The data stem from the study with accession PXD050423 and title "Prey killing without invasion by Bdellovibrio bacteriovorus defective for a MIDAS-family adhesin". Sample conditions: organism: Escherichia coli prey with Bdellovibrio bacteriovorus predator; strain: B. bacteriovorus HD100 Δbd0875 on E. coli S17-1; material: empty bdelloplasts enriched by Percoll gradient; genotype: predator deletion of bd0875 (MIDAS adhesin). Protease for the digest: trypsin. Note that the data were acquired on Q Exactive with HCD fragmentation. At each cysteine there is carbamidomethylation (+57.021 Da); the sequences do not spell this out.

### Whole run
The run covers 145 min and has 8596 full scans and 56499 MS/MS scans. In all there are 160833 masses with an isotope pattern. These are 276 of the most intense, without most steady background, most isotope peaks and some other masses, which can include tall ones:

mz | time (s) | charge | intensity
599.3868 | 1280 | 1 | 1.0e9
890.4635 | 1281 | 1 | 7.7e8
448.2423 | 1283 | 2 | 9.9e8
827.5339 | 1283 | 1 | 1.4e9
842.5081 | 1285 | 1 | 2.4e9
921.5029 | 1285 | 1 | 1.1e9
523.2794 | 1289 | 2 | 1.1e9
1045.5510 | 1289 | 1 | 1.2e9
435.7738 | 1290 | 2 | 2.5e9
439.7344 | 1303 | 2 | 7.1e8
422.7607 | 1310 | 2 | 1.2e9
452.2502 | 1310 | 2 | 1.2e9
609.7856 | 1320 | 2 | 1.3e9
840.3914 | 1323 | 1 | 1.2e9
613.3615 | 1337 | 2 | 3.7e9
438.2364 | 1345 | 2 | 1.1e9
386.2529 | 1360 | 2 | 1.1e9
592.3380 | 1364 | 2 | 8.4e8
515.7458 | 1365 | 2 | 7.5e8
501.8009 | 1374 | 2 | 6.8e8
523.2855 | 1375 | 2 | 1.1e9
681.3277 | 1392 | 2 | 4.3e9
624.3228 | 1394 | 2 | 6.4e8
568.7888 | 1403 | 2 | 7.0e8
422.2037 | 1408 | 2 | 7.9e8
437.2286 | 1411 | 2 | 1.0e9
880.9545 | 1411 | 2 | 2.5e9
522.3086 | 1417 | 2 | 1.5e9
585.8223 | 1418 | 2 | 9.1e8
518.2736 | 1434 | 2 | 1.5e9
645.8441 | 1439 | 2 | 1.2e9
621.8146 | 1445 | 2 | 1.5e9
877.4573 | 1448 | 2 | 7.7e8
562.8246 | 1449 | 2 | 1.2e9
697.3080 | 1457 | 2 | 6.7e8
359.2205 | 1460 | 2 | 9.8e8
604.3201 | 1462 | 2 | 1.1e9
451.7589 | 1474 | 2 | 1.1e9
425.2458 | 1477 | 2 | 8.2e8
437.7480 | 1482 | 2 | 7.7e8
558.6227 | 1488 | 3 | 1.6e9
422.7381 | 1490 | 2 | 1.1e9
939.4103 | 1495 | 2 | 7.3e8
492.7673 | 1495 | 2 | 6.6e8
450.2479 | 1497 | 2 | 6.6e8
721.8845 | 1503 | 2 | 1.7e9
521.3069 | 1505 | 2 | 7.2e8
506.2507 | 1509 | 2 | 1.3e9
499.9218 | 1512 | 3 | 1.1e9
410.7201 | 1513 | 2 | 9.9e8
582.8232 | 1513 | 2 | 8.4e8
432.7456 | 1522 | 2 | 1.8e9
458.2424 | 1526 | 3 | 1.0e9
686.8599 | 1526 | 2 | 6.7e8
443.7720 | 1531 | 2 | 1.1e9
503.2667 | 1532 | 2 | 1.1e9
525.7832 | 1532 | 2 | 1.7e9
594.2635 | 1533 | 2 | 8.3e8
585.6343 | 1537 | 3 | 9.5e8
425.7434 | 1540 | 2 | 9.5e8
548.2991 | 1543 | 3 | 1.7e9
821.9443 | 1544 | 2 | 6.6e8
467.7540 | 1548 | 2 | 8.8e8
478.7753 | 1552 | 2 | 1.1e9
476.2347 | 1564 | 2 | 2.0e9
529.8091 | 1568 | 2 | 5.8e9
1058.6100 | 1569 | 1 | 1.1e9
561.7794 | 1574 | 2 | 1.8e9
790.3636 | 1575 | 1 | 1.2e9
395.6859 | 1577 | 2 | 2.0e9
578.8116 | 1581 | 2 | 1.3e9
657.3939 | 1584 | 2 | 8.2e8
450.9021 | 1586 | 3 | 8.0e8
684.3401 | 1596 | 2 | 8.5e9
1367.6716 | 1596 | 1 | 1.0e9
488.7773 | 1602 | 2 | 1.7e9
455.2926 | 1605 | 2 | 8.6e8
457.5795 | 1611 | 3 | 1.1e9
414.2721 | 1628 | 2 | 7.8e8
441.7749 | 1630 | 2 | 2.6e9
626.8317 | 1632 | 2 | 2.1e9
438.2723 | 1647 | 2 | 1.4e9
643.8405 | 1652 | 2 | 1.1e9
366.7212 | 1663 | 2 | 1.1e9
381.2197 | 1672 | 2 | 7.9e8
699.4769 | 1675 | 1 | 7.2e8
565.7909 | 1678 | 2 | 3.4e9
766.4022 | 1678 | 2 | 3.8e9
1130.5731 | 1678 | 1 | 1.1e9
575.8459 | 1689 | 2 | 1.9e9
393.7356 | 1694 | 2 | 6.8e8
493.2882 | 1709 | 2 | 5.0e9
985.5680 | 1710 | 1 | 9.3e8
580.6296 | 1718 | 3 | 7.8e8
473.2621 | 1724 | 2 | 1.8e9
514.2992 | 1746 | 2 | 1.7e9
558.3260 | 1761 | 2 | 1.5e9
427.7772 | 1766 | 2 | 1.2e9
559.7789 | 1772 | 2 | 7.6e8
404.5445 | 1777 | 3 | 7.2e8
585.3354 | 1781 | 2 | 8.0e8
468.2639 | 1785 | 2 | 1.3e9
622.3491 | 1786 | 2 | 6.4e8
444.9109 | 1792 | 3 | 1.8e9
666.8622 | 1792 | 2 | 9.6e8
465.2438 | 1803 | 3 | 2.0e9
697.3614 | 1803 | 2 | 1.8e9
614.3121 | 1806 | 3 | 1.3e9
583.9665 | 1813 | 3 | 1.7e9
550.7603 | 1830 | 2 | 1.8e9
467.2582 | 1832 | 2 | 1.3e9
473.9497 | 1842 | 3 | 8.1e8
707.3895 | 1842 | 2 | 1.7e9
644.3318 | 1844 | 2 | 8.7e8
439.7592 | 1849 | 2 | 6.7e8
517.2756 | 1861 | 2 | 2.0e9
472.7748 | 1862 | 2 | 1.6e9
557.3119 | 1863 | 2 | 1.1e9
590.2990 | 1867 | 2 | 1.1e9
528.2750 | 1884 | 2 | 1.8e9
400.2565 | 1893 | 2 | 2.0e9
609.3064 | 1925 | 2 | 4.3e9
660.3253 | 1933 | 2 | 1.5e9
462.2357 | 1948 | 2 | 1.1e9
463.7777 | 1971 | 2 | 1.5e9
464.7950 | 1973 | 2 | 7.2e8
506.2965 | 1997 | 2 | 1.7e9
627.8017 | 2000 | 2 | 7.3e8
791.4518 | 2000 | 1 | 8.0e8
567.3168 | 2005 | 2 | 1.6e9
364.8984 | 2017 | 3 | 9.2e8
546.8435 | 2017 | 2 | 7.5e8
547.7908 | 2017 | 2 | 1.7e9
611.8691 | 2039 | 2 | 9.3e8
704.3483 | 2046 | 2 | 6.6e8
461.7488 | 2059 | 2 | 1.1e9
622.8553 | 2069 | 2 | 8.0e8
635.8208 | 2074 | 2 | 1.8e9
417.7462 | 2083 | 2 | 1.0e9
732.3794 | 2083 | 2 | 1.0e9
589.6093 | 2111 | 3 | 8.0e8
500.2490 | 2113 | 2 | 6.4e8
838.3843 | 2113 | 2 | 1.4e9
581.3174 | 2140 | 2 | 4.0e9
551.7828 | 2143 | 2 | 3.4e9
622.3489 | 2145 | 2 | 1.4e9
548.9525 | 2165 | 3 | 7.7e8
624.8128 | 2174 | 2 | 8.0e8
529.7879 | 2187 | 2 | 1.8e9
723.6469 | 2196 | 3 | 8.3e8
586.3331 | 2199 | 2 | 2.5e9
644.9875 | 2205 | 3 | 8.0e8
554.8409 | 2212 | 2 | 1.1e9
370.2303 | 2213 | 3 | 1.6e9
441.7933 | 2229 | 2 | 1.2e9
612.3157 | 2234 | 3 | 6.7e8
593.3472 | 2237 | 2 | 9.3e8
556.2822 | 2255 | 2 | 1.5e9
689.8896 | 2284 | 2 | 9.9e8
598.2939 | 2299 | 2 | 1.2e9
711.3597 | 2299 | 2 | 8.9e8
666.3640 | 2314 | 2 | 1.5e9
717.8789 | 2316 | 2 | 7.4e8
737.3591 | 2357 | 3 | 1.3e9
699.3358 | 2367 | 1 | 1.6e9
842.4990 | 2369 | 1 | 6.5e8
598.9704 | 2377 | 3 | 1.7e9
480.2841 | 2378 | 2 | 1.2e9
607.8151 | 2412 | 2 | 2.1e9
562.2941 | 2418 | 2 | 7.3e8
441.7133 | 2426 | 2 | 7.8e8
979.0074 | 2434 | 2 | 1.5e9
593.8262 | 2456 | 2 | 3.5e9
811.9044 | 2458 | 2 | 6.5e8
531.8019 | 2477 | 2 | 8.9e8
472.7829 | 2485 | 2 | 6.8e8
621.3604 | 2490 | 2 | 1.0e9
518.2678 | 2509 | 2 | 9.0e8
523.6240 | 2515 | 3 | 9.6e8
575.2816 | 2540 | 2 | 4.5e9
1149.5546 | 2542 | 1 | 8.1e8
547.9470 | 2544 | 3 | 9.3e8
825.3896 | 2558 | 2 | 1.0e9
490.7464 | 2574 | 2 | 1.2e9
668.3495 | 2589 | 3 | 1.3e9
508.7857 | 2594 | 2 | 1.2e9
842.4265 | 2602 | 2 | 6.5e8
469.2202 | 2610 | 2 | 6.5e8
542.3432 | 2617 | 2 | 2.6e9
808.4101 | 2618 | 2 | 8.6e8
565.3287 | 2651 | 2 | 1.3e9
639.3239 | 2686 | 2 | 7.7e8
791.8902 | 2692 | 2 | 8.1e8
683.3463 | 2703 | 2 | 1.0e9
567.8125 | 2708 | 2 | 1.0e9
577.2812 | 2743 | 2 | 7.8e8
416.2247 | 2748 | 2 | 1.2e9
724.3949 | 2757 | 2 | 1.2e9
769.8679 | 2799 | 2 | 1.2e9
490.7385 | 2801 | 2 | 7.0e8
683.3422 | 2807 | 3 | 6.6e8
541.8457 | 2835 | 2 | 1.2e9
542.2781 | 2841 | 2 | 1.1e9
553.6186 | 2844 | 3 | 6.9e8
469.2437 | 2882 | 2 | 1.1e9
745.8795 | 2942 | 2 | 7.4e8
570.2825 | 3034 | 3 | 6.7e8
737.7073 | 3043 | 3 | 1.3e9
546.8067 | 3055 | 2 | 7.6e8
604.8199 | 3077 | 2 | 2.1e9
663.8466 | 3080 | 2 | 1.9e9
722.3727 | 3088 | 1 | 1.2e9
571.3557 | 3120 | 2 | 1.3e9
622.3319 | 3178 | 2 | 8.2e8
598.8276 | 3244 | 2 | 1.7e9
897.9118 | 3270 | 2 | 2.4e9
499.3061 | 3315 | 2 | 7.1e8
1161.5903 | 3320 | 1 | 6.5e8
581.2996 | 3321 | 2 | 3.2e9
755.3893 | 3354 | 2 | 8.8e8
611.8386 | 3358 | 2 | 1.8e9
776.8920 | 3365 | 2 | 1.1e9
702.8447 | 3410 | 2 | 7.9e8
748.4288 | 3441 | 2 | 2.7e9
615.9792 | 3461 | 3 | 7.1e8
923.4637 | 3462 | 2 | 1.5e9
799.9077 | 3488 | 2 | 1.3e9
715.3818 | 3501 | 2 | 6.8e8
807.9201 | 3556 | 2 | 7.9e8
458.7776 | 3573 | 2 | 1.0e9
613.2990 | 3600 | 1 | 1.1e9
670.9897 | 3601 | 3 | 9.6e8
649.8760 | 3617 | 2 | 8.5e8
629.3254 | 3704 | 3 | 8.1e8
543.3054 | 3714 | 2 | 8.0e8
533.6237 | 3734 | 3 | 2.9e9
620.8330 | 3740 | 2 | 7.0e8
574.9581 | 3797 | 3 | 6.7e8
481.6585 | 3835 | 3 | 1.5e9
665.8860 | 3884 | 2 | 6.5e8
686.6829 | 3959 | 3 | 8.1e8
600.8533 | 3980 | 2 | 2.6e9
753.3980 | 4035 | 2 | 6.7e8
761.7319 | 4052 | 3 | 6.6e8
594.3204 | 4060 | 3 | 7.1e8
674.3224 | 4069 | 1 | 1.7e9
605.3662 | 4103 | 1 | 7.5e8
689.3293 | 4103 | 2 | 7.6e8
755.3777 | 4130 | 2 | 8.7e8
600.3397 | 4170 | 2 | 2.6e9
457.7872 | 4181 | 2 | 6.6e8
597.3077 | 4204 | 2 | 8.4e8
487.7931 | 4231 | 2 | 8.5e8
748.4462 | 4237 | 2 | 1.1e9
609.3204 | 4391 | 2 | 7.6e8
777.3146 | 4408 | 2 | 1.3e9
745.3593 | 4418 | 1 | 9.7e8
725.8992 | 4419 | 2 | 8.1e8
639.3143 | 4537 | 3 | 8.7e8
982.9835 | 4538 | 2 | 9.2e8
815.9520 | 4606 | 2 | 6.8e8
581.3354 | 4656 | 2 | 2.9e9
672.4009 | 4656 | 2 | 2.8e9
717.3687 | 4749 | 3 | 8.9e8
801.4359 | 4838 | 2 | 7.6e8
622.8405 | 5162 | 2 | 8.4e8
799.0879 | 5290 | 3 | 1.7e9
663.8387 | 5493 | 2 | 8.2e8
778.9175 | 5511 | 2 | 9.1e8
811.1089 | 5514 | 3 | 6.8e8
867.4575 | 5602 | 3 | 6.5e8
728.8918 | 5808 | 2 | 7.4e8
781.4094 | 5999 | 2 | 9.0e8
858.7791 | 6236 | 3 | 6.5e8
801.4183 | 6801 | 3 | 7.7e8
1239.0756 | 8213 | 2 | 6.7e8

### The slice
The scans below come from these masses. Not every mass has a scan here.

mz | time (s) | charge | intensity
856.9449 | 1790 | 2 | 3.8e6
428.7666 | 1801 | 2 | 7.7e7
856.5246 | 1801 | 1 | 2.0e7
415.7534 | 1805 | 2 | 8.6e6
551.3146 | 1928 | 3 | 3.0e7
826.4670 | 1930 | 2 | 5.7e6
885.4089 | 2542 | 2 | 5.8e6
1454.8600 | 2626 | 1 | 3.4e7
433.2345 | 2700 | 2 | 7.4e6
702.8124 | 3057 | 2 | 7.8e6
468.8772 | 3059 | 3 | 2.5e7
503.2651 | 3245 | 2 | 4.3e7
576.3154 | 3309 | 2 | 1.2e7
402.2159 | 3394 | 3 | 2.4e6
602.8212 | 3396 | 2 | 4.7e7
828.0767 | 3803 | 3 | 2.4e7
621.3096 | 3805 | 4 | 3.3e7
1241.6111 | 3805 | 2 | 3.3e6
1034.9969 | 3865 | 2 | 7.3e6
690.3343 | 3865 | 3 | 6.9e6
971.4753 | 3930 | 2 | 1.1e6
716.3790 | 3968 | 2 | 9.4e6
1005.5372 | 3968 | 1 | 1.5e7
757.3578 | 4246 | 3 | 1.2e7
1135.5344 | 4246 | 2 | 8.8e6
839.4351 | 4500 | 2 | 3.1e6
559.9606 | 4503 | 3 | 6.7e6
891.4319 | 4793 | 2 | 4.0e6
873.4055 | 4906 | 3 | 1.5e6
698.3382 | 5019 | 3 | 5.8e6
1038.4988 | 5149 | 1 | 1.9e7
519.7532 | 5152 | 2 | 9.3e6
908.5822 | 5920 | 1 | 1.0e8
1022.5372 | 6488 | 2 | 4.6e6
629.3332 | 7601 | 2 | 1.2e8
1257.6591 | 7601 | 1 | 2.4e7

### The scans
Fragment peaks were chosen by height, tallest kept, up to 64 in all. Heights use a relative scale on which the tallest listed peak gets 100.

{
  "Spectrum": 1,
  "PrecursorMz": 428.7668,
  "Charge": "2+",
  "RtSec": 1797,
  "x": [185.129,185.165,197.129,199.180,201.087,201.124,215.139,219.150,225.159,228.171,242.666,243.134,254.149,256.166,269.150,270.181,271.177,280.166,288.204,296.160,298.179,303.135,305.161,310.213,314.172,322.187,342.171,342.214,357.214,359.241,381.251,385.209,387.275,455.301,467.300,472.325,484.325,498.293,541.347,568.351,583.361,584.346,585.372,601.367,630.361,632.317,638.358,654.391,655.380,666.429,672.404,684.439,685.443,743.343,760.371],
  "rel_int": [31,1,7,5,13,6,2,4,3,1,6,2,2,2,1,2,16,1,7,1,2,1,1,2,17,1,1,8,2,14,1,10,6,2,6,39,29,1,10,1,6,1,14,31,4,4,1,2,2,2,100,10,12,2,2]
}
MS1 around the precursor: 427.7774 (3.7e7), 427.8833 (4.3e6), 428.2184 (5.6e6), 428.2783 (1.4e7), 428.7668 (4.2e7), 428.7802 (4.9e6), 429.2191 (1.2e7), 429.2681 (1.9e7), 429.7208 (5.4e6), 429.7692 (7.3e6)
Proposed sequence: ALAELAIR (confidence 99%)
Ion assignments: 185.129 = b(2), 201.087 = internal-AE, 215.139 = internal-EL-28, 228.171 = a(3), 243.134 = internal-EL, 256.166 = b(3), 271.177 = y(2)-17, 288.204 = y(2), 296.160 = internal-LAE-18, 314.172 = internal-LAE, 342.214 = y(3)-17, 357.214 = a(4), 359.241 = y(3), 385.209 = b(4), 455.301 = y(4)-17, 472.325 = y(4), 498.293 = b(5), 583.361 = y(5)-18, 584.346 = y(5)-17, 601.367 = y(5), 654.391 = y(6)-18, 655.380 = y(6)-17, 672.404 = y(6)

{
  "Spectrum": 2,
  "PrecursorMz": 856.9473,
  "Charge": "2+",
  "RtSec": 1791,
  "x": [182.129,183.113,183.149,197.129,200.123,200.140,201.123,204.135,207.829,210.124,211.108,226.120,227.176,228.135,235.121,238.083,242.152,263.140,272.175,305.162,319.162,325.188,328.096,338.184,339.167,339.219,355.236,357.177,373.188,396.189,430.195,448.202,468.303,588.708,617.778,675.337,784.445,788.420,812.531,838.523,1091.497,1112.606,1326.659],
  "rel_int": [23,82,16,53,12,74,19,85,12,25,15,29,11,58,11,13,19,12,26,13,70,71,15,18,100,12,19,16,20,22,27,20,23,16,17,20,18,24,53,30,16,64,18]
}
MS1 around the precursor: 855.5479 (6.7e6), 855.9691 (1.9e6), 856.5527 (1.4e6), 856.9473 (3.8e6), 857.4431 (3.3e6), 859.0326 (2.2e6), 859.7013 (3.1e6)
Proposed sequence: QVQGSTPVQLNLEN[+0.9840]GK (confidence 90%)
Ion assignments: 197.129 = internal-PV, 200.140 = a(2), 204.135 = y(2), 210.124 = b(2)-18, 211.108 = b(2)-17, 228.135 = b(2), 242.152 = internal-QL, 319.162 = y(3), 325.188 = internal-PVQ, 338.184 = b(3)-18, 339.167 = b(3)-17, 357.177 = internal-NLE, 396.189 = b(4)-17, 430.195 = y(4)-18, 448.202 = y(4), 675.337 = y(6), 788.420 = y(7), 1112.606 = y(10)

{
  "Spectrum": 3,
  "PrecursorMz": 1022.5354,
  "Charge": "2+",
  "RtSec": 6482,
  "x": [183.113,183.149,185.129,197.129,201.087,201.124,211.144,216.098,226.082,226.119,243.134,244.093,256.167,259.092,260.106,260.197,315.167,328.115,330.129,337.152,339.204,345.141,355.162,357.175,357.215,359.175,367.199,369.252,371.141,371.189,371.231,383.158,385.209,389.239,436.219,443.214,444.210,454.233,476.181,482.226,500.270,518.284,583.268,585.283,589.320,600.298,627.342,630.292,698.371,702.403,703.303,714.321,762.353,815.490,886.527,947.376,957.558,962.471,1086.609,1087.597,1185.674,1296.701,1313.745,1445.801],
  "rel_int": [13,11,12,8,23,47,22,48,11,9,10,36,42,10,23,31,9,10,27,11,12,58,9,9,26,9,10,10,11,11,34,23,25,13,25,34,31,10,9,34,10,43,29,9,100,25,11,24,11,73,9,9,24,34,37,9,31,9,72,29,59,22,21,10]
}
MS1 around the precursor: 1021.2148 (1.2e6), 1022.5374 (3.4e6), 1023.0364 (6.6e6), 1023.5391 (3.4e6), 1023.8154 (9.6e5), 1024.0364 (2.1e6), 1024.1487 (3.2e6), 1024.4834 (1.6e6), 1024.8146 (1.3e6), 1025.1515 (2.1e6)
Proposed sequence: GVVTNEMQVEAAIIAEEIK (confidence 99%)
Ion assignments: 183.113 = internal-VT-18, 185.129 = internal-AI, 201.087 = internal-EA, 201.124 = internal-VT, 216.098 = internal-TN, 226.082 = internal-NE-18, 243.134 = internal-EI, 244.093 = internal-NE, 256.167 = b(3), 259.092 = internal-EE, 260.106 = internal-MQ, 260.197 = y(2), 315.167 = internal-VTN, 330.129 = internal-AEE, 339.204 = b(4)-18, 345.141 = internal-TNE, 357.175 = internal-QVE, 357.215 = b(4), 359.175 = internal-MQV, 369.252 = internal-AAII, 371.231 = y(3)-18, 385.209 = internal-EAAI, 389.239 = y(3), 443.214 = internal-IAEE, 444.210 = internal-VTNE, 454.233 = b(5)-17, 476.181 = internal-TNEM, 500.270 = y(4)-18, 518.284 = y(4), 583.268 = b(6)-17, 589.320 = y(5), 600.298 = b(6), 702.403 = y(6), 714.321 = b(7)-17, 815.490 = y(7), 886.527 = y(8), 957.558 = y(9), 1086.609 = y(10), 1185.674 = y(11), 1296.701 = y(12)-17, 1313.745 = y(12)

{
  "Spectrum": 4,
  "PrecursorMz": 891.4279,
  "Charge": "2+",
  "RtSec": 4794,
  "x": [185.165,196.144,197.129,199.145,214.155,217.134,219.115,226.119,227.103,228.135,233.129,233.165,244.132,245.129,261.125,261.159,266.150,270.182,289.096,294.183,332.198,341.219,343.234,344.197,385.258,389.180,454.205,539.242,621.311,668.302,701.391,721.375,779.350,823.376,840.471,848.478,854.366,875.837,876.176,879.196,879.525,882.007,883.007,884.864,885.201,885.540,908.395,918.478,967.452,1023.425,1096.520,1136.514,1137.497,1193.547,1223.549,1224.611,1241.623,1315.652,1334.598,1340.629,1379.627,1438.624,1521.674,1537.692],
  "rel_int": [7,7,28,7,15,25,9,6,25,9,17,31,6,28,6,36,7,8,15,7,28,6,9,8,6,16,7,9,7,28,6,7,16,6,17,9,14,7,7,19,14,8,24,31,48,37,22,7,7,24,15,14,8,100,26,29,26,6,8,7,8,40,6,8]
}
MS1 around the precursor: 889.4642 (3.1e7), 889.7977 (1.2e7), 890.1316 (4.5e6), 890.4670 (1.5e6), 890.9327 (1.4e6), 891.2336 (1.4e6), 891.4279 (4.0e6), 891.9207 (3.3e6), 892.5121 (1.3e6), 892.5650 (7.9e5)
Proposed sequence: FLAAWPEIADNYSER (confidence 99%)
Ion assignments: 233.165 = a(2), 261.159 = b(2), 332.198 = b(3), 668.302 = y(5), 854.366 = y(7), 967.452 = y(8), 1193.547 = y(10), 1379.627 = y(11)

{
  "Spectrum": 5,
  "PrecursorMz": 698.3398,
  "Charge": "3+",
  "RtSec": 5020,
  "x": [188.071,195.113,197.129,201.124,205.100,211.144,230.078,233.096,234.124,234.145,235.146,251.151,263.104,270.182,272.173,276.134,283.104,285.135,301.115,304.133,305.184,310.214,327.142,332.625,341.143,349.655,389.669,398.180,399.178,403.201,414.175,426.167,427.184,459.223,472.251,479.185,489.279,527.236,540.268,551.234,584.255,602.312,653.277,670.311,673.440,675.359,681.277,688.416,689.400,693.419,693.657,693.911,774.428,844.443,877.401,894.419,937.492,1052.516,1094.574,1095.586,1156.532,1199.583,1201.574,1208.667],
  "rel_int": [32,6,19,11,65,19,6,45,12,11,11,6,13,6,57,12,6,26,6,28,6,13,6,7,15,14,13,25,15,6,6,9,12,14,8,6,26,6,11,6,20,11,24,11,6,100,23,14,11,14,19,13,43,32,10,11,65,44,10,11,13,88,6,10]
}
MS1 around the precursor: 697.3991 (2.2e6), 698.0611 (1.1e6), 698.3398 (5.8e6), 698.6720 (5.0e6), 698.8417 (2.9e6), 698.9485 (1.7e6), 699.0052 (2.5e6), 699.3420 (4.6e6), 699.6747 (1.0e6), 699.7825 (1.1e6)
Proposed sequence: FHNQGNPVFDYVWNTVR (confidence 99%)
Ion assignments: 197.129 = internal-PV, 201.124 = internal-TV, 263.104 = internal-FD, 285.135 = b(2), 341.143 = b(6)-17^2, 349.655 = b(6)^2, 389.669 = b(7)-17^2, 398.180 = b(7)^2, 399.178 = b(3), 414.175 = internal-NQGN, 426.167 = internal-FDY, 459.223 = internal-PVFD, 472.251 = y(4)-17, 489.279 = y(4), 527.236 = b(4), 584.255 = b(5), 675.359 = y(5), 681.277 = b(6)-17, 774.428 = y(6), 877.401 = b(8)-17, 894.419 = b(8), 937.492 = y(7), 1052.516 = y(8), 1156.532 = b(10), 1199.583 = y(9)

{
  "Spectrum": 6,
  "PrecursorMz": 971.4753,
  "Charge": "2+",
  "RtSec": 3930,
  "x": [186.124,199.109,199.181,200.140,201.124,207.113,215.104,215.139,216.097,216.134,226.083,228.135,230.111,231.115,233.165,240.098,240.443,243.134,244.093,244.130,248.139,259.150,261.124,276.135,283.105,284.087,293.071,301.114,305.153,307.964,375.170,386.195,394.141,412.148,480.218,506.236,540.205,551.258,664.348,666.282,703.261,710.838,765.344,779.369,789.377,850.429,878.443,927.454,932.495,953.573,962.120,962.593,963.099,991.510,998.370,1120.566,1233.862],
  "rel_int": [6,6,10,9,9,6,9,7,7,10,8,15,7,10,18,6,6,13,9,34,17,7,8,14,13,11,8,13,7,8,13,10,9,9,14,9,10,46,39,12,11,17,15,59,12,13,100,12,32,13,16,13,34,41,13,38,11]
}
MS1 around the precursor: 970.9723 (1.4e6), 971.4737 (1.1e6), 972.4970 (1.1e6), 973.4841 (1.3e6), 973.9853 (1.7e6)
Proposed sequence: no confident match

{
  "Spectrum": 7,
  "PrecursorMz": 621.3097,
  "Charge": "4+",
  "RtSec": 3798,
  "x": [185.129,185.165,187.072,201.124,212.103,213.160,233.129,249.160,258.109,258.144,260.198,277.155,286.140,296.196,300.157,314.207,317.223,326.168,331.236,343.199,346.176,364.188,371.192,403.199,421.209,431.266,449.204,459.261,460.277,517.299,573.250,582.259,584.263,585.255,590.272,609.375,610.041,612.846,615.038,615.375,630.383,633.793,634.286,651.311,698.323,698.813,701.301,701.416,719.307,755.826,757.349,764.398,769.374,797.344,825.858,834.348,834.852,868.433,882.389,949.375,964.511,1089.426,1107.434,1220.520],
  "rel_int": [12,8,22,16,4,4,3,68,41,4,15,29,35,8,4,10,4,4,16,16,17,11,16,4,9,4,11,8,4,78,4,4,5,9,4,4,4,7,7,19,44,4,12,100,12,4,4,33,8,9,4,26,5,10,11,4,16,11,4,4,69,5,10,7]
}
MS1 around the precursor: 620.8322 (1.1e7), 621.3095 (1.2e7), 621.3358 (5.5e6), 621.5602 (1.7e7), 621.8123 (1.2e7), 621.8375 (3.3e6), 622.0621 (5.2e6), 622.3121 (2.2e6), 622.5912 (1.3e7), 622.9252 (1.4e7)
Proposed sequence: GDLYIDDHHTVEDTGLALGEALK (confidence 99%)
Ion assignments: 258.109 = internal-GEA, 258.144 = a(3), 260.198 = y(2), 286.140 = b(3), 300.157 = internal-LGE, 314.207 = y(3)-17, 331.236 = y(3), 343.199 = internal-TGLA, 371.192 = internal-ALGE, 421.209 = a(4), 449.204 = b(4), 460.277 = y(4), 517.299 = y(5), 584.263 = b(10)^2, 630.383 = y(6), 633.793 = b(11)^2, 698.323 = b(12)^2, 701.416 = y(7), 755.826 = b(13)^2, 797.344 = b(14)-18^2, 825.858 = b(15)-18^2, 834.852 = b(15)^2, 882.389 = b(16)-18^2
Probable second peptide in the scan: YLSLLPYTDR (2+), giving 277.155 = b(2), 364.188 = b(3), 651.311 = y(5), 764.398 = y(6), 964.511 = y(8)

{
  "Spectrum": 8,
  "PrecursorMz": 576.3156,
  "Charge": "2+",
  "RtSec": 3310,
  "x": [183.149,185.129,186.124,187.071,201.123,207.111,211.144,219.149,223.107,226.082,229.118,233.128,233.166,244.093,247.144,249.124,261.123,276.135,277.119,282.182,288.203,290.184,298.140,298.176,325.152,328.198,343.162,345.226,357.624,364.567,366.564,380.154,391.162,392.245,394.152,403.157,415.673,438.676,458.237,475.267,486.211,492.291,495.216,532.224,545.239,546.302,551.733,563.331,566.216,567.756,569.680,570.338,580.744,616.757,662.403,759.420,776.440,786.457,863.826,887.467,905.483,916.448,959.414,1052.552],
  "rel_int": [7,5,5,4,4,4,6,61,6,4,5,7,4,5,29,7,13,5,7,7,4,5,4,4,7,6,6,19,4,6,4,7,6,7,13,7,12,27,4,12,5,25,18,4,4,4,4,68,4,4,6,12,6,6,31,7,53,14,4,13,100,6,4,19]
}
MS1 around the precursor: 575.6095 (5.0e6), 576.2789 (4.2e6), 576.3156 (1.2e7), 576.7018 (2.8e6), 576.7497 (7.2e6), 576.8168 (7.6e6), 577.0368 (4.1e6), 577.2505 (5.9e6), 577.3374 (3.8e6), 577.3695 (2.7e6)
Proposed sequence: VFENVAFGLR (confidence 99%)
Ion assignments: 219.149 = a(2), 226.082 = internal-EN-18, 244.093 = internal-EN, 247.144 = b(2), 249.124 = internal-FE-28, 276.135 = internal-AFG, 277.119 = internal-FE, 288.203 = y(2), 325.152 = internal-ENV-18, 328.198 = y(3)-17, 343.162 = internal-ENV, 345.226 = y(3), 391.162 = internal-FEN, 475.267 = y(4)-17, 492.291 = y(4), 546.302 = y(5)-17, 563.331 = y(5), 662.403 = y(6), 759.420 = y(7)-17, 776.440 = y(7), 887.467 = y(8)-18, 905.483 = y(8), 1052.552 = y(9)

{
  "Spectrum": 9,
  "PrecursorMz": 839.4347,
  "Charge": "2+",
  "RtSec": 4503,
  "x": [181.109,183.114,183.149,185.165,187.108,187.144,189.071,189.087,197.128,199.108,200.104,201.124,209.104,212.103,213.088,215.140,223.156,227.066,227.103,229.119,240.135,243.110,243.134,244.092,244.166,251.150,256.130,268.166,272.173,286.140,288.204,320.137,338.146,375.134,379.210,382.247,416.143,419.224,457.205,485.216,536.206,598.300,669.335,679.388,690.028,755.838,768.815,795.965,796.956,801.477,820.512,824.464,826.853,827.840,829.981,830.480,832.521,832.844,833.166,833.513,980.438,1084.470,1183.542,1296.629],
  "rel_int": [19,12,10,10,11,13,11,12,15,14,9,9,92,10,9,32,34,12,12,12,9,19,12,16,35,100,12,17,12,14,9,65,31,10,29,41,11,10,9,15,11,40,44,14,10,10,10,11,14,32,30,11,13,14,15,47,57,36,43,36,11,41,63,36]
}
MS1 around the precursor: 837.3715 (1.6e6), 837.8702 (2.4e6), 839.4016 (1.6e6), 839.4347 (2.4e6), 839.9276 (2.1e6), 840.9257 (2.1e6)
Proposed sequence: HAEFLAQDDGVIHLL (confidence 99%)
Ion assignments: 181.109 = a(2), 209.104 = b(2), 320.137 = b(3)-18, 338.146 = b(3), 382.247 = y(3), 416.143 = internal-QDDG, 485.216 = b(4), 598.300 = b(5), 669.335 = b(6), 1084.470 = b(10), 1183.542 = b(11), 1296.629 = b(12)

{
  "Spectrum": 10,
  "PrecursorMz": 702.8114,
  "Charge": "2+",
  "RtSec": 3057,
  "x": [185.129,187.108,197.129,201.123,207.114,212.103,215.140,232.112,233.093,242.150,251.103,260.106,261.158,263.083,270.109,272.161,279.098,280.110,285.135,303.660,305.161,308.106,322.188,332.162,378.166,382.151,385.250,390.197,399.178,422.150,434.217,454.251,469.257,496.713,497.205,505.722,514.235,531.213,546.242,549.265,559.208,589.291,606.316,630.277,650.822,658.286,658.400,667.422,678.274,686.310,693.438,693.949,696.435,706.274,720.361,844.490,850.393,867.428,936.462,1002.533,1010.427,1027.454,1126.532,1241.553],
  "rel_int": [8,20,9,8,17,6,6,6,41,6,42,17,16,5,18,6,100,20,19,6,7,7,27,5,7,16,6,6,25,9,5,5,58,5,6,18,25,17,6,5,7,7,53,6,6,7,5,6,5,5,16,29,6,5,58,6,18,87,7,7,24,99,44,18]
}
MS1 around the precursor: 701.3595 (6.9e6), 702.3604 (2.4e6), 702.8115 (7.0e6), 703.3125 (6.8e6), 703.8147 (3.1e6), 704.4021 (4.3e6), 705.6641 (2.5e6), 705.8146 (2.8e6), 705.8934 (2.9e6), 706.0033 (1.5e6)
Proposed sequence: YDVCFNHFFR (confidence 99%)
Ion assignments: 232.112 = internal-VC-28, 251.103 = a(2), 260.106 = internal-VC, 279.098 = b(2), 280.110 = internal-CF-28, 285.135 = internal-HF, 305.161 = y(2)-17, 308.106 = internal-CF, 322.188 = y(2), 378.166 = b(3), 399.178 = internal-FNH, 422.150 = internal-CFN, 434.217 = y(6)^2, 469.257 = y(3), 505.722 = y(7)-17^2, 514.235 = y(7)^2, 559.208 = internal-CFNH, 589.291 = y(4)-17, 606.316 = y(4), 720.361 = y(5), 850.393 = y(6)-17, 867.428 = y(6), 1010.427 = y(7)-17, 1027.454 = y(7), 1126.532 = y(8), 1241.553 = y(9)

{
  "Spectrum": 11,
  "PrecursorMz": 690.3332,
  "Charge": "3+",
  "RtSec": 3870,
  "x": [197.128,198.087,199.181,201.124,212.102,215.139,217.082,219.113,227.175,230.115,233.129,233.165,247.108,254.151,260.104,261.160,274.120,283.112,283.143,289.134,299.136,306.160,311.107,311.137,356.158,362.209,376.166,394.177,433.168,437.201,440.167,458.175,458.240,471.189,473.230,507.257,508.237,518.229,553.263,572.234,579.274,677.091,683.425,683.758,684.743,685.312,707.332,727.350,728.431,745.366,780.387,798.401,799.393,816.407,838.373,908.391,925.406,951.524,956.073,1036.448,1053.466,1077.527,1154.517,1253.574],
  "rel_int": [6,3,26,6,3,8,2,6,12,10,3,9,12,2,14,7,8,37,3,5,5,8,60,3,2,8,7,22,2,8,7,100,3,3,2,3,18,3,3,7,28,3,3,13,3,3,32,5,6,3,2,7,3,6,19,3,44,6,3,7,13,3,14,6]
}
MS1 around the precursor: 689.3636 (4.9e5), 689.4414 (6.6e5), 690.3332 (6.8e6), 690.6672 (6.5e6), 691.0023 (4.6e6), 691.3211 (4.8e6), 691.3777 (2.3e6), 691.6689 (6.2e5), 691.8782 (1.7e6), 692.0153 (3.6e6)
Proposed sequence: LLTDSGTGAVTQSMQAAMMR (confidence 99%)
Ion assignments: 199.181 = a(2), 212.102 = internal-TGA-18, 227.175 = b(2), 230.115 = internal-TGA, 274.120 = internal-AAM, 289.134 = y(2)-17, 306.160 = y(2), 437.201 = y(3), 508.237 = y(4), 518.229 = y(9)-18^2, 579.274 = y(5), 707.332 = y(6), 745.366 = b(8), 798.401 = b(9)-18, 816.407 = b(9), 838.373 = y(7), 925.406 = y(8), 1036.448 = y(9)-17, 1053.466 = y(9), 1154.517 = y(10), 1253.574 = y(11)

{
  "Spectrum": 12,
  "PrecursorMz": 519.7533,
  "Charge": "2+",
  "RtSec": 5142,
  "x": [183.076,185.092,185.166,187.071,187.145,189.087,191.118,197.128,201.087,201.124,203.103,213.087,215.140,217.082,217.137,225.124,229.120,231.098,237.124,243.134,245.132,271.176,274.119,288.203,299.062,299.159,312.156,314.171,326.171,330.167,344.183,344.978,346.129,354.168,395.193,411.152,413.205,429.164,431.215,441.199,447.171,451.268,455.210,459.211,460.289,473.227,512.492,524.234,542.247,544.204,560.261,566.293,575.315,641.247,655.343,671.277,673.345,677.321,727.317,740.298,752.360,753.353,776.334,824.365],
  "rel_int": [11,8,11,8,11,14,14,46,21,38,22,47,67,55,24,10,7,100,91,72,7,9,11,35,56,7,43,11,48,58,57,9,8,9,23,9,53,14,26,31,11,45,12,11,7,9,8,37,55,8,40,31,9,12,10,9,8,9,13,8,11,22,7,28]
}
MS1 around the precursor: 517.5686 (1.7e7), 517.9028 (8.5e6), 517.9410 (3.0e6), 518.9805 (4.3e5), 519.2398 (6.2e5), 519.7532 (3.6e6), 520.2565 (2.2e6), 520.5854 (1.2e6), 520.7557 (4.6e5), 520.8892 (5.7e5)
Proposed sequence: TDITELEAF (confidence 99%)
Ion assignments: 189.087 = a(2), 217.082 = b(2), 237.124 = y(2), 312.156 = b(3)-18, 314.171 = internal-LEA, 326.171 = internal-ITE-18, 330.167 = b(3), 344.183 = internal-ITE, 413.205 = b(4)-18, 431.215 = b(4), 459.211 = internal-DITE, 473.227 = internal-TELE, 542.247 = b(5)-18, 560.261 = b(5), 673.345 = b(6)

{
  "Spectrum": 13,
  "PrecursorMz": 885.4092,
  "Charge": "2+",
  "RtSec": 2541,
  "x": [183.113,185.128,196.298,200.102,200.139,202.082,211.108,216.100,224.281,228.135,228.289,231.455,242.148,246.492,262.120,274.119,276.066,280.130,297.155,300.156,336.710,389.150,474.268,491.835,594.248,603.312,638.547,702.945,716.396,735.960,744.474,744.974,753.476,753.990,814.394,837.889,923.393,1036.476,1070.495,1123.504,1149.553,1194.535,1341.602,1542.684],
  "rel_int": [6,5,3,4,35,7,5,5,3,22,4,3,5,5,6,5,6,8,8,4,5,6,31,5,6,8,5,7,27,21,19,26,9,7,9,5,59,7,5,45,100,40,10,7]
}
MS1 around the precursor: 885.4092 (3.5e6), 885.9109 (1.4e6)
Proposed sequence: NLSNFASLGSECTVDR (confidence 90%)
Ion assignments: 200.139 = a(2), 211.108 = b(2)-17, 228.135 = b(2), 297.155 = b(3)-18, 923.393 = y(8), 1036.476 = y(9), 1123.504 = y(10), 1194.535 = y(11), 1341.602 = y(12), 1542.684 = y(14)

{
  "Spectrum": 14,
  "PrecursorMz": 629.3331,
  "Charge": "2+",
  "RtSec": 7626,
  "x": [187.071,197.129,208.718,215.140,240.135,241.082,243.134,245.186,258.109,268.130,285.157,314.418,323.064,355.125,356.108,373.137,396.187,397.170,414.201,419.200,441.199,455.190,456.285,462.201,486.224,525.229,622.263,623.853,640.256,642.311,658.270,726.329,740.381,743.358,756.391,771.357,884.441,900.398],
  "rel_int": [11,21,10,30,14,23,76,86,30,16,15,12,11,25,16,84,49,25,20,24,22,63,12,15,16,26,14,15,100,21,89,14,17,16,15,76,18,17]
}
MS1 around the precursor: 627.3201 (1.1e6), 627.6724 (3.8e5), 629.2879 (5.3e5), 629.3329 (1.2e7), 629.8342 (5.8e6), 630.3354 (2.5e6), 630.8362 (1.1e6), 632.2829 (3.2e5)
Proposed sequence: EGVQEDILEIL (confidence 99%)
Ion assignments: 187.071 = b(2), 215.140 = internal-LE-28, 243.134 = internal-LE, 245.186 = y(2), 258.109 = internal-QE, 268.130 = b(3)-18, 285.157 = internal-GVQ, 355.125 = internal-QED-18, 373.137 = internal-QED, 396.187 = b(4)-18, 397.170 = b(4)-17, 414.201 = b(4), 486.224 = internal-QEDI, 525.229 = b(5)-18, 640.256 = b(6)-18, 658.270 = b(6), 743.358 = a(7), 771.357 = b(7), 884.441 = b(8)

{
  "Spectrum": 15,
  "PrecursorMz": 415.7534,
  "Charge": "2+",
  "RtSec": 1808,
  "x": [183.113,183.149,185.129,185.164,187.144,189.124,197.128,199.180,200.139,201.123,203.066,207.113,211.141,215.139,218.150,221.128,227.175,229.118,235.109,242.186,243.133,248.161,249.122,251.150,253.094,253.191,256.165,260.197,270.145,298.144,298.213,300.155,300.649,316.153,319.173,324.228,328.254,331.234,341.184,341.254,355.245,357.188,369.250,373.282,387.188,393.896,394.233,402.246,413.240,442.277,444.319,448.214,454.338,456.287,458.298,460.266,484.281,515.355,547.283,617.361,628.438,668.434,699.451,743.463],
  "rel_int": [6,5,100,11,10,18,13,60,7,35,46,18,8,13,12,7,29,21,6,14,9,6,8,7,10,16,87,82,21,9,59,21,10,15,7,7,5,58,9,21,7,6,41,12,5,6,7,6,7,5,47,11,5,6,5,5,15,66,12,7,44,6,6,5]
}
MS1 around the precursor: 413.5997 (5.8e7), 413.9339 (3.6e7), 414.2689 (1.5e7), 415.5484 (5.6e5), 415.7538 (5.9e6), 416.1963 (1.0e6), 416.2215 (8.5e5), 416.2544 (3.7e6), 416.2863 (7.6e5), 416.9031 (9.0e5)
Proposed sequence: SDLALALK (confidence 99%)
Ion assignments: 203.066 = b(2), 242.186 = y(2)-18, 256.165 = internal-ALA, 260.197 = y(2), 298.144 = b(3)-18, 298.213 = internal-LAL, 300.155 = internal-DLA, 316.153 = b(3), 331.234 = y(3), 369.250 = internal-LALA, 387.188 = b(4), 413.240 = internal-DLAL, 444.319 = y(4), 515.355 = y(5), 628.438 = y(6), 743.463 = y(7)

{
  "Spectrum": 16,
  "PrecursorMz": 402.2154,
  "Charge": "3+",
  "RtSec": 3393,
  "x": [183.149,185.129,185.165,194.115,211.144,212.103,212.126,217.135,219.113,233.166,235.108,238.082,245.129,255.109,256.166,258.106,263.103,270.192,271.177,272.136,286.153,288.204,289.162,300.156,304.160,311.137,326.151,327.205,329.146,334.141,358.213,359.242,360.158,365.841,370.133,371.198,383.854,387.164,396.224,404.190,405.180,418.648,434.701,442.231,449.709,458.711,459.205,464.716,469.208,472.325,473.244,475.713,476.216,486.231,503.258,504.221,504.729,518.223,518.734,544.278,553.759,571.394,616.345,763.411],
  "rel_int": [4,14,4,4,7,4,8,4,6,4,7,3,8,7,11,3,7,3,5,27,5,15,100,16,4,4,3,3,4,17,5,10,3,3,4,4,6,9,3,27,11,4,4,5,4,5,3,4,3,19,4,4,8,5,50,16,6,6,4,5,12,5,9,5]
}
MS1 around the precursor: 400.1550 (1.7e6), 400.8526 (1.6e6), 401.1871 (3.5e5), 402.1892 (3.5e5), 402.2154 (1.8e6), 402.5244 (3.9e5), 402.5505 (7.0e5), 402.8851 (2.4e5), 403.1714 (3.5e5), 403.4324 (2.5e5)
Proposed sequence: AALADFIVDNR (confidence 99%)
Ion assignments: 185.129 = internal-AL, 235.108 = internal-DF-28, 256.166 = b(3), 263.103 = internal-DF, 272.136 = y(2)-17, 289.162 = y(2), 300.156 = internal-LAD, 327.205 = b(4), 329.146 = internal-VDN, 334.141 = internal-ADF, 387.164 = y(3)-17, 404.190 = y(3), 442.231 = b(5), 486.231 = y(4)-17, 503.258 = y(4), 616.345 = y(5), 763.411 = y(6)

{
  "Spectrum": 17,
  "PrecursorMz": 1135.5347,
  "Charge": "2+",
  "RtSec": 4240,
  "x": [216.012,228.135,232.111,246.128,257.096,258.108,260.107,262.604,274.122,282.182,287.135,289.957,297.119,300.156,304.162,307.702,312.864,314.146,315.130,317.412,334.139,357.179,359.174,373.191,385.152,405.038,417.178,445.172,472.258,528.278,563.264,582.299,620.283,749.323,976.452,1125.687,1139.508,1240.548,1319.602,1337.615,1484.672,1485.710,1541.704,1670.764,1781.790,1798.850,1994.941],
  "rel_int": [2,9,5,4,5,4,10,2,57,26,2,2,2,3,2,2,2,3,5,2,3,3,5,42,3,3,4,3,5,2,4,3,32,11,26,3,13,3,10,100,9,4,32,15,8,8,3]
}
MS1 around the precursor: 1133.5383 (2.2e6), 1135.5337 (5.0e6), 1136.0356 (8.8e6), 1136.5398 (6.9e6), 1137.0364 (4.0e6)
Proposed sequence: LCVVQEGFPTYGGLEGGAMER (confidence 99%)
Ion assignments: 228.135 = internal-VQ, 232.111 = internal-CV-28, 246.128 = a(2), 258.108 = internal-QE, 260.107 = internal-CV, 274.122 = b(2), 287.135 = y(2)-17, 297.119 = internal-QEG-18, 300.156 = internal-GLE, 304.162 = y(2), 315.130 = internal-QEG, 334.139 = internal-EGF, 357.179 = internal-VQE, 359.174 = internal-CVV, 373.191 = b(3), 472.258 = b(4), 563.264 = y(5), 582.299 = b(5)-18, 620.283 = y(6), 749.323 = y(7), 976.452 = y(10), 1139.508 = y(11), 1240.548 = y(12), 1319.602 = y(13)-18, 1337.615 = y(13), 1484.672 = y(14), 1541.704 = y(15), 1670.764 = y(16), 1781.790 = y(17)-17

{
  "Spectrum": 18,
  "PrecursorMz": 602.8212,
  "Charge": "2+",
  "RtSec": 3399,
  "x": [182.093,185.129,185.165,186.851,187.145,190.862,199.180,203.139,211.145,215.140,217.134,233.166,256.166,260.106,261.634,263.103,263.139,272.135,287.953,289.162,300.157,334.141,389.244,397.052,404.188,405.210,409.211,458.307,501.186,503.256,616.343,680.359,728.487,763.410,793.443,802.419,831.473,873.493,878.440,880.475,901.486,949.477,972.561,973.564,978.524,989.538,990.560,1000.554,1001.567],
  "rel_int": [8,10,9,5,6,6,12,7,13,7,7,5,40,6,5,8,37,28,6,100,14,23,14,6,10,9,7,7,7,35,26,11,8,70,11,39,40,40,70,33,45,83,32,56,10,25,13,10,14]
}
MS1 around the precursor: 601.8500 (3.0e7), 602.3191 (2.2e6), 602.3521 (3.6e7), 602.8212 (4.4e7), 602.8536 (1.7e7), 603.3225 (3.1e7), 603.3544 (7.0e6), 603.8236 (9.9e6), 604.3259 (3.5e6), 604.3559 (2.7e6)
Same neutral mass as scan 16, in a different charge state and at about the same time. The peaks in common include that scan's b(3), y(2), y(3), y(4), y(5) and y(6).
Proposed sequence: AALADFIVDNR (confidence 99%)
Ion assignments: 185.129 = internal-AL, 256.166 = b(3), 263.103 = internal-DF, 272.135 = y(2)-17, 289.162 = y(2), 300.157 = y(5)-17^2, 334.141 = internal-ADF, 404.188 = y(3), 503.256 = y(4), 616.343 = y(5), 763.410 = y(6), 878.440 = y(7), 949.477 = y(8)

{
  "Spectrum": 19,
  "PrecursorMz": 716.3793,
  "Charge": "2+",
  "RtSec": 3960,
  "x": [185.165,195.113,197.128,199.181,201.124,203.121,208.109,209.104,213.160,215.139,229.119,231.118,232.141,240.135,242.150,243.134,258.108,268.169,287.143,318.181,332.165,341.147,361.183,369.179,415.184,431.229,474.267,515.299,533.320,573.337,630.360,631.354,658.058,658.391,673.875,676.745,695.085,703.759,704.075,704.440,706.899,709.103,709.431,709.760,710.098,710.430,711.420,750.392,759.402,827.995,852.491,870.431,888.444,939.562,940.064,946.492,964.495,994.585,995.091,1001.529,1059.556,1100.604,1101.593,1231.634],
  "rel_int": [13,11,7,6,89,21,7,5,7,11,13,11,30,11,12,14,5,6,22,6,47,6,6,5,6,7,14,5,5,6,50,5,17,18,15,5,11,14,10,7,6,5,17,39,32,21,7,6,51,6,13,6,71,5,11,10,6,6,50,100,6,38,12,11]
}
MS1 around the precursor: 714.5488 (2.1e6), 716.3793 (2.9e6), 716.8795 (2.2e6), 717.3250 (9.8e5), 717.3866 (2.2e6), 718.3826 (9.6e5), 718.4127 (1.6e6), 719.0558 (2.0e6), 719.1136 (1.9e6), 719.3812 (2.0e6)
Proposed sequence: SLMVLEEGVIEGR (confidence 99%)
Ion assignments: 185.165 = internal-VL-28, 201.124 = b(2), 203.121 = internal-MV-28, 213.160 = internal-VL, 215.139 = internal-LE-28, 231.118 = internal-MV, 232.141 = y(2), 243.134 = internal-LE, 332.165 = b(3), 361.183 = y(3), 415.184 = internal-EEGV, 431.229 = b(4), 474.267 = y(4), 573.337 = y(5), 630.360 = y(6), 759.402 = y(7), 870.431 = y(8)-18, 888.444 = y(8), 1001.529 = y(9), 1100.604 = y(10), 1231.634 = y(11)

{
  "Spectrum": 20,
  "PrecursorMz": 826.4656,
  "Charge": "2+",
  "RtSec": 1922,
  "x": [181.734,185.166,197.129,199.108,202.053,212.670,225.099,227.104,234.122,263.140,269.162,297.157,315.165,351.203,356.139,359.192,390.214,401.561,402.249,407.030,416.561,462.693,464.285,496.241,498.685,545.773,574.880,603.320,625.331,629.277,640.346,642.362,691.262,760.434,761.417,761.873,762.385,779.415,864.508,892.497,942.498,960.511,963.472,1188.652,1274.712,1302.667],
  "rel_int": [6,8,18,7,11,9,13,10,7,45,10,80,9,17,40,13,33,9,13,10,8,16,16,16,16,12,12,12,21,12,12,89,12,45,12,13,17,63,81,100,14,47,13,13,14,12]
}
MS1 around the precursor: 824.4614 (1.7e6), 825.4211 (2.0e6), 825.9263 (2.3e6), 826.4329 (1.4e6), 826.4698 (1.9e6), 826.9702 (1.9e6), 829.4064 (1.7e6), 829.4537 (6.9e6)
Proposed sequence: RGTVIDHIPAQIGFK (confidence 90%)
Ion assignments: 297.157 = internal-PAQ, 351.203 = y(3), 390.214 = b(7)^2, 464.285 = y(4), 625.331 = b(6)-17, 642.362 = b(6), 760.434 = y(7), 761.417 = b(7)-18, 762.385 = b(7)-17, 779.415 = b(7), 864.508 = a(8), 892.497 = b(8), 1188.652 = b(11)

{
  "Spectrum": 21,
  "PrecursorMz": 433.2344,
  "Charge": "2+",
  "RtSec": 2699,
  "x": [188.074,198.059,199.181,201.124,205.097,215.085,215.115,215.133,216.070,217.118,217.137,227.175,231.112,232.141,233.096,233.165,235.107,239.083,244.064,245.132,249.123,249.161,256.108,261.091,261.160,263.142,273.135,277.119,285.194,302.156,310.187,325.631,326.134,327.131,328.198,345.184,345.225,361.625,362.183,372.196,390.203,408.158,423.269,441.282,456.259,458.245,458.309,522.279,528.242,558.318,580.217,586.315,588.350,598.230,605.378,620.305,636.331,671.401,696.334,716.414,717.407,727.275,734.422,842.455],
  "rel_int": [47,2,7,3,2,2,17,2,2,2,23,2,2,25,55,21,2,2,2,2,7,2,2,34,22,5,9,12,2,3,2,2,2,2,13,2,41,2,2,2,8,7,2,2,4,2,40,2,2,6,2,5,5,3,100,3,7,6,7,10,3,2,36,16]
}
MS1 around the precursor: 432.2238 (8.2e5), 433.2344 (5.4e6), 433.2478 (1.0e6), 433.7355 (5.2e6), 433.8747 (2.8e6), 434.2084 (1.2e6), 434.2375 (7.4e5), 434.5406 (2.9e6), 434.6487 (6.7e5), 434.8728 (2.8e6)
Proposed sequence: MEFLIGR (confidence 99%)
Ion assignments: 199.181 = internal-LI-28, 215.115 = y(2)-17, 227.175 = internal-LI, 232.141 = y(2), 233.096 = a(2), 233.165 = internal-FL-28, 249.123 = internal-EF-28, 261.091 = b(2), 261.160 = internal-FL, 277.119 = internal-EF, 328.198 = y(3)-17, 345.225 = y(3), 390.203 = internal-EFL, 408.158 = b(3), 441.282 = y(4)-17, 458.309 = y(4), 588.350 = y(5)-17, 605.378 = y(5), 716.414 = y(6)-18, 734.422 = y(6)

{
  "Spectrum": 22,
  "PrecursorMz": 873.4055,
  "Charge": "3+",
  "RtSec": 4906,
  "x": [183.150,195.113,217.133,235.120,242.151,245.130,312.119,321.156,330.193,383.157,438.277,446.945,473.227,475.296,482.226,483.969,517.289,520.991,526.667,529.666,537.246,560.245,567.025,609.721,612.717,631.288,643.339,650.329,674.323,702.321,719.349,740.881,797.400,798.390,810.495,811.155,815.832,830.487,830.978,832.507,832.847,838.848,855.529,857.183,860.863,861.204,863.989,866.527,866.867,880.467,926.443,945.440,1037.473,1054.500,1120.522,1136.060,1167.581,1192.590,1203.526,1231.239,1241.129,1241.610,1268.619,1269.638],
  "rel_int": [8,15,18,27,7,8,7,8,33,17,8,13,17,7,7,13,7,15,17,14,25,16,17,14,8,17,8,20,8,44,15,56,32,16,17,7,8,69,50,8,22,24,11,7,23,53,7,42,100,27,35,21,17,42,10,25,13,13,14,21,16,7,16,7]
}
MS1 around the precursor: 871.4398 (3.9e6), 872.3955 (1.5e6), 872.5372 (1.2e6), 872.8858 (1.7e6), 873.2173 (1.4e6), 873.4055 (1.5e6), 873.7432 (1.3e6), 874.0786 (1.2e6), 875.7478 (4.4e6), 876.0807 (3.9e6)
Proposed sequence: [-17.0265]-QRYEAAKDEEFTLQEFLTTCR (confidence 90%)
Ion assignments: 473.227 = b(8)^2, 537.246 = y(4), 560.245 = b(4), 631.288 = b(5), 650.329 = y(5), 674.323 = a(6), 702.321 = b(6), 797.400 = y(6), 926.443 = y(7), 945.440 = b(8), 1037.473 = y(8)-17, 1054.500 = y(8), 1167.581 = y(9), 1203.526 = b(10), 1268.619 = y(10)

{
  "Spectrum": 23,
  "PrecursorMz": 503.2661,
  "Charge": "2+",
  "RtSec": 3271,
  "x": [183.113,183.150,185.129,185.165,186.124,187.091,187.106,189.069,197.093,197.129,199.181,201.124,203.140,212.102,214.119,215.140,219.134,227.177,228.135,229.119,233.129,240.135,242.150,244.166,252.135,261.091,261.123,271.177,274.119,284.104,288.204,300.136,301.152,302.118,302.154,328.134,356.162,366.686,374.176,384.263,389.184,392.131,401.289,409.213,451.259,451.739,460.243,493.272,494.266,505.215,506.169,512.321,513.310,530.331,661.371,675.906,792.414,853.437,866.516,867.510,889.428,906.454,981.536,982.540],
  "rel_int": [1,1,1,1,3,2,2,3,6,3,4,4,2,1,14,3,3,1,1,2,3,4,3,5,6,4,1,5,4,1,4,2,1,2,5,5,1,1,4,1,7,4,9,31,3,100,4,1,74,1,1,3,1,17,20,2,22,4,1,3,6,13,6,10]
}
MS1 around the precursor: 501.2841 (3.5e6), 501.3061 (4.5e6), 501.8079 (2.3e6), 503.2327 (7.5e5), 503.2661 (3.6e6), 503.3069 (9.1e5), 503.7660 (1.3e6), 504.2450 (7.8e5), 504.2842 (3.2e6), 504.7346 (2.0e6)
Proposed sequence: VNMMELIR (confidence 99%)
Ion assignments: 186.124 = a(2), 197.093 = b(2)-17, 199.181 = internal-LI-28, 214.119 = b(2), 227.177 = internal-LI, 261.091 = internal-ME, 271.177 = y(2)-17, 288.204 = y(2), 328.134 = b(3)-17, 356.162 = internal-MEL-18, 374.176 = internal-MEL, 384.263 = y(3)-17, 392.131 = internal-MME, 401.289 = y(3), 505.215 = internal-MMEL, 512.321 = y(4)-18, 530.331 = y(4), 661.371 = y(5), 792.414 = y(6), 889.428 = y(7)-17, 906.454 = y(7)

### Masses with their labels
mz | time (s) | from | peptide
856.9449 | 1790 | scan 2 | QVQGSTPVQLNLEN[+0.9840]GK
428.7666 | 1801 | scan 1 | ALAELAIR
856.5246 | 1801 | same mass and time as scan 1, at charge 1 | ALAELAIR
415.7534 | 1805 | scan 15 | SDLALALK
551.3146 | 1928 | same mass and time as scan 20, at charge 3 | RGTVIDHIPAQIGFK
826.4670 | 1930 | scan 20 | RGTVIDHIPAQIGFK
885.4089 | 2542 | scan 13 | NLSNFASLGSECTVDR
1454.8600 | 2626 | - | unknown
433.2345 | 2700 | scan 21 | MEFLIGR
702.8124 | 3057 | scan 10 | YDVCFNHFFR
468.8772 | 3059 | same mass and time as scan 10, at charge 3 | YDVCFNHFFR
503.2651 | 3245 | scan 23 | VNMMELIR
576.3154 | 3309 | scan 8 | VFENVAFGLR
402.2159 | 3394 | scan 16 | AALADFIVDNR
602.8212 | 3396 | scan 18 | AALADFIVDNR
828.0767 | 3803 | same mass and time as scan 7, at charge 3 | GDLYIDDHHTVEDTGLALGEALK
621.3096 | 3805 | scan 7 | GDLYIDDHHTVEDTGLALGEALK
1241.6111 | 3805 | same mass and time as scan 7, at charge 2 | GDLYIDDHHTVEDTGLALGEALK
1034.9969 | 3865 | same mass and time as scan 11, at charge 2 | LLTDSGTGAVTQSMQAAMMR
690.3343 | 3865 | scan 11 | LLTDSGTGAVTQSMQAAMMR
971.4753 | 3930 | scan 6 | unknown
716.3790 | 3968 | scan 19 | SLMVLEEGVIEGR
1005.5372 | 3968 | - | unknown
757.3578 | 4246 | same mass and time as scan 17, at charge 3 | LCVVQEGFPTYGGLEGGAMER
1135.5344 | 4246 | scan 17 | LCVVQEGFPTYGGLEGGAMER
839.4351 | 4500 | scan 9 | HAEFLAQDDGVIHLL
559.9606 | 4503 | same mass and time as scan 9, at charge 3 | HAEFLAQDDGVIHLL
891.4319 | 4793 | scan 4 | FLAAWPEIADNYSER
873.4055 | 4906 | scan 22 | [-17.0265]-QRYEAAKDEEFTLQEFLTTCR
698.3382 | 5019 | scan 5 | FHNQGNPVFDYVWNTVR
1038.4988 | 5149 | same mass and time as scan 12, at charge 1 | TDITELEAF
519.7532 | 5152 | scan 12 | TDITELEAF
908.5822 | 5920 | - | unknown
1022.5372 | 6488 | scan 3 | GVVTNEMQVEAAIIAEEIK
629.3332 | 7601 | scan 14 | EGVQEDILEIL
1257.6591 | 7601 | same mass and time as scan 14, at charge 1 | EGVQEDILEIL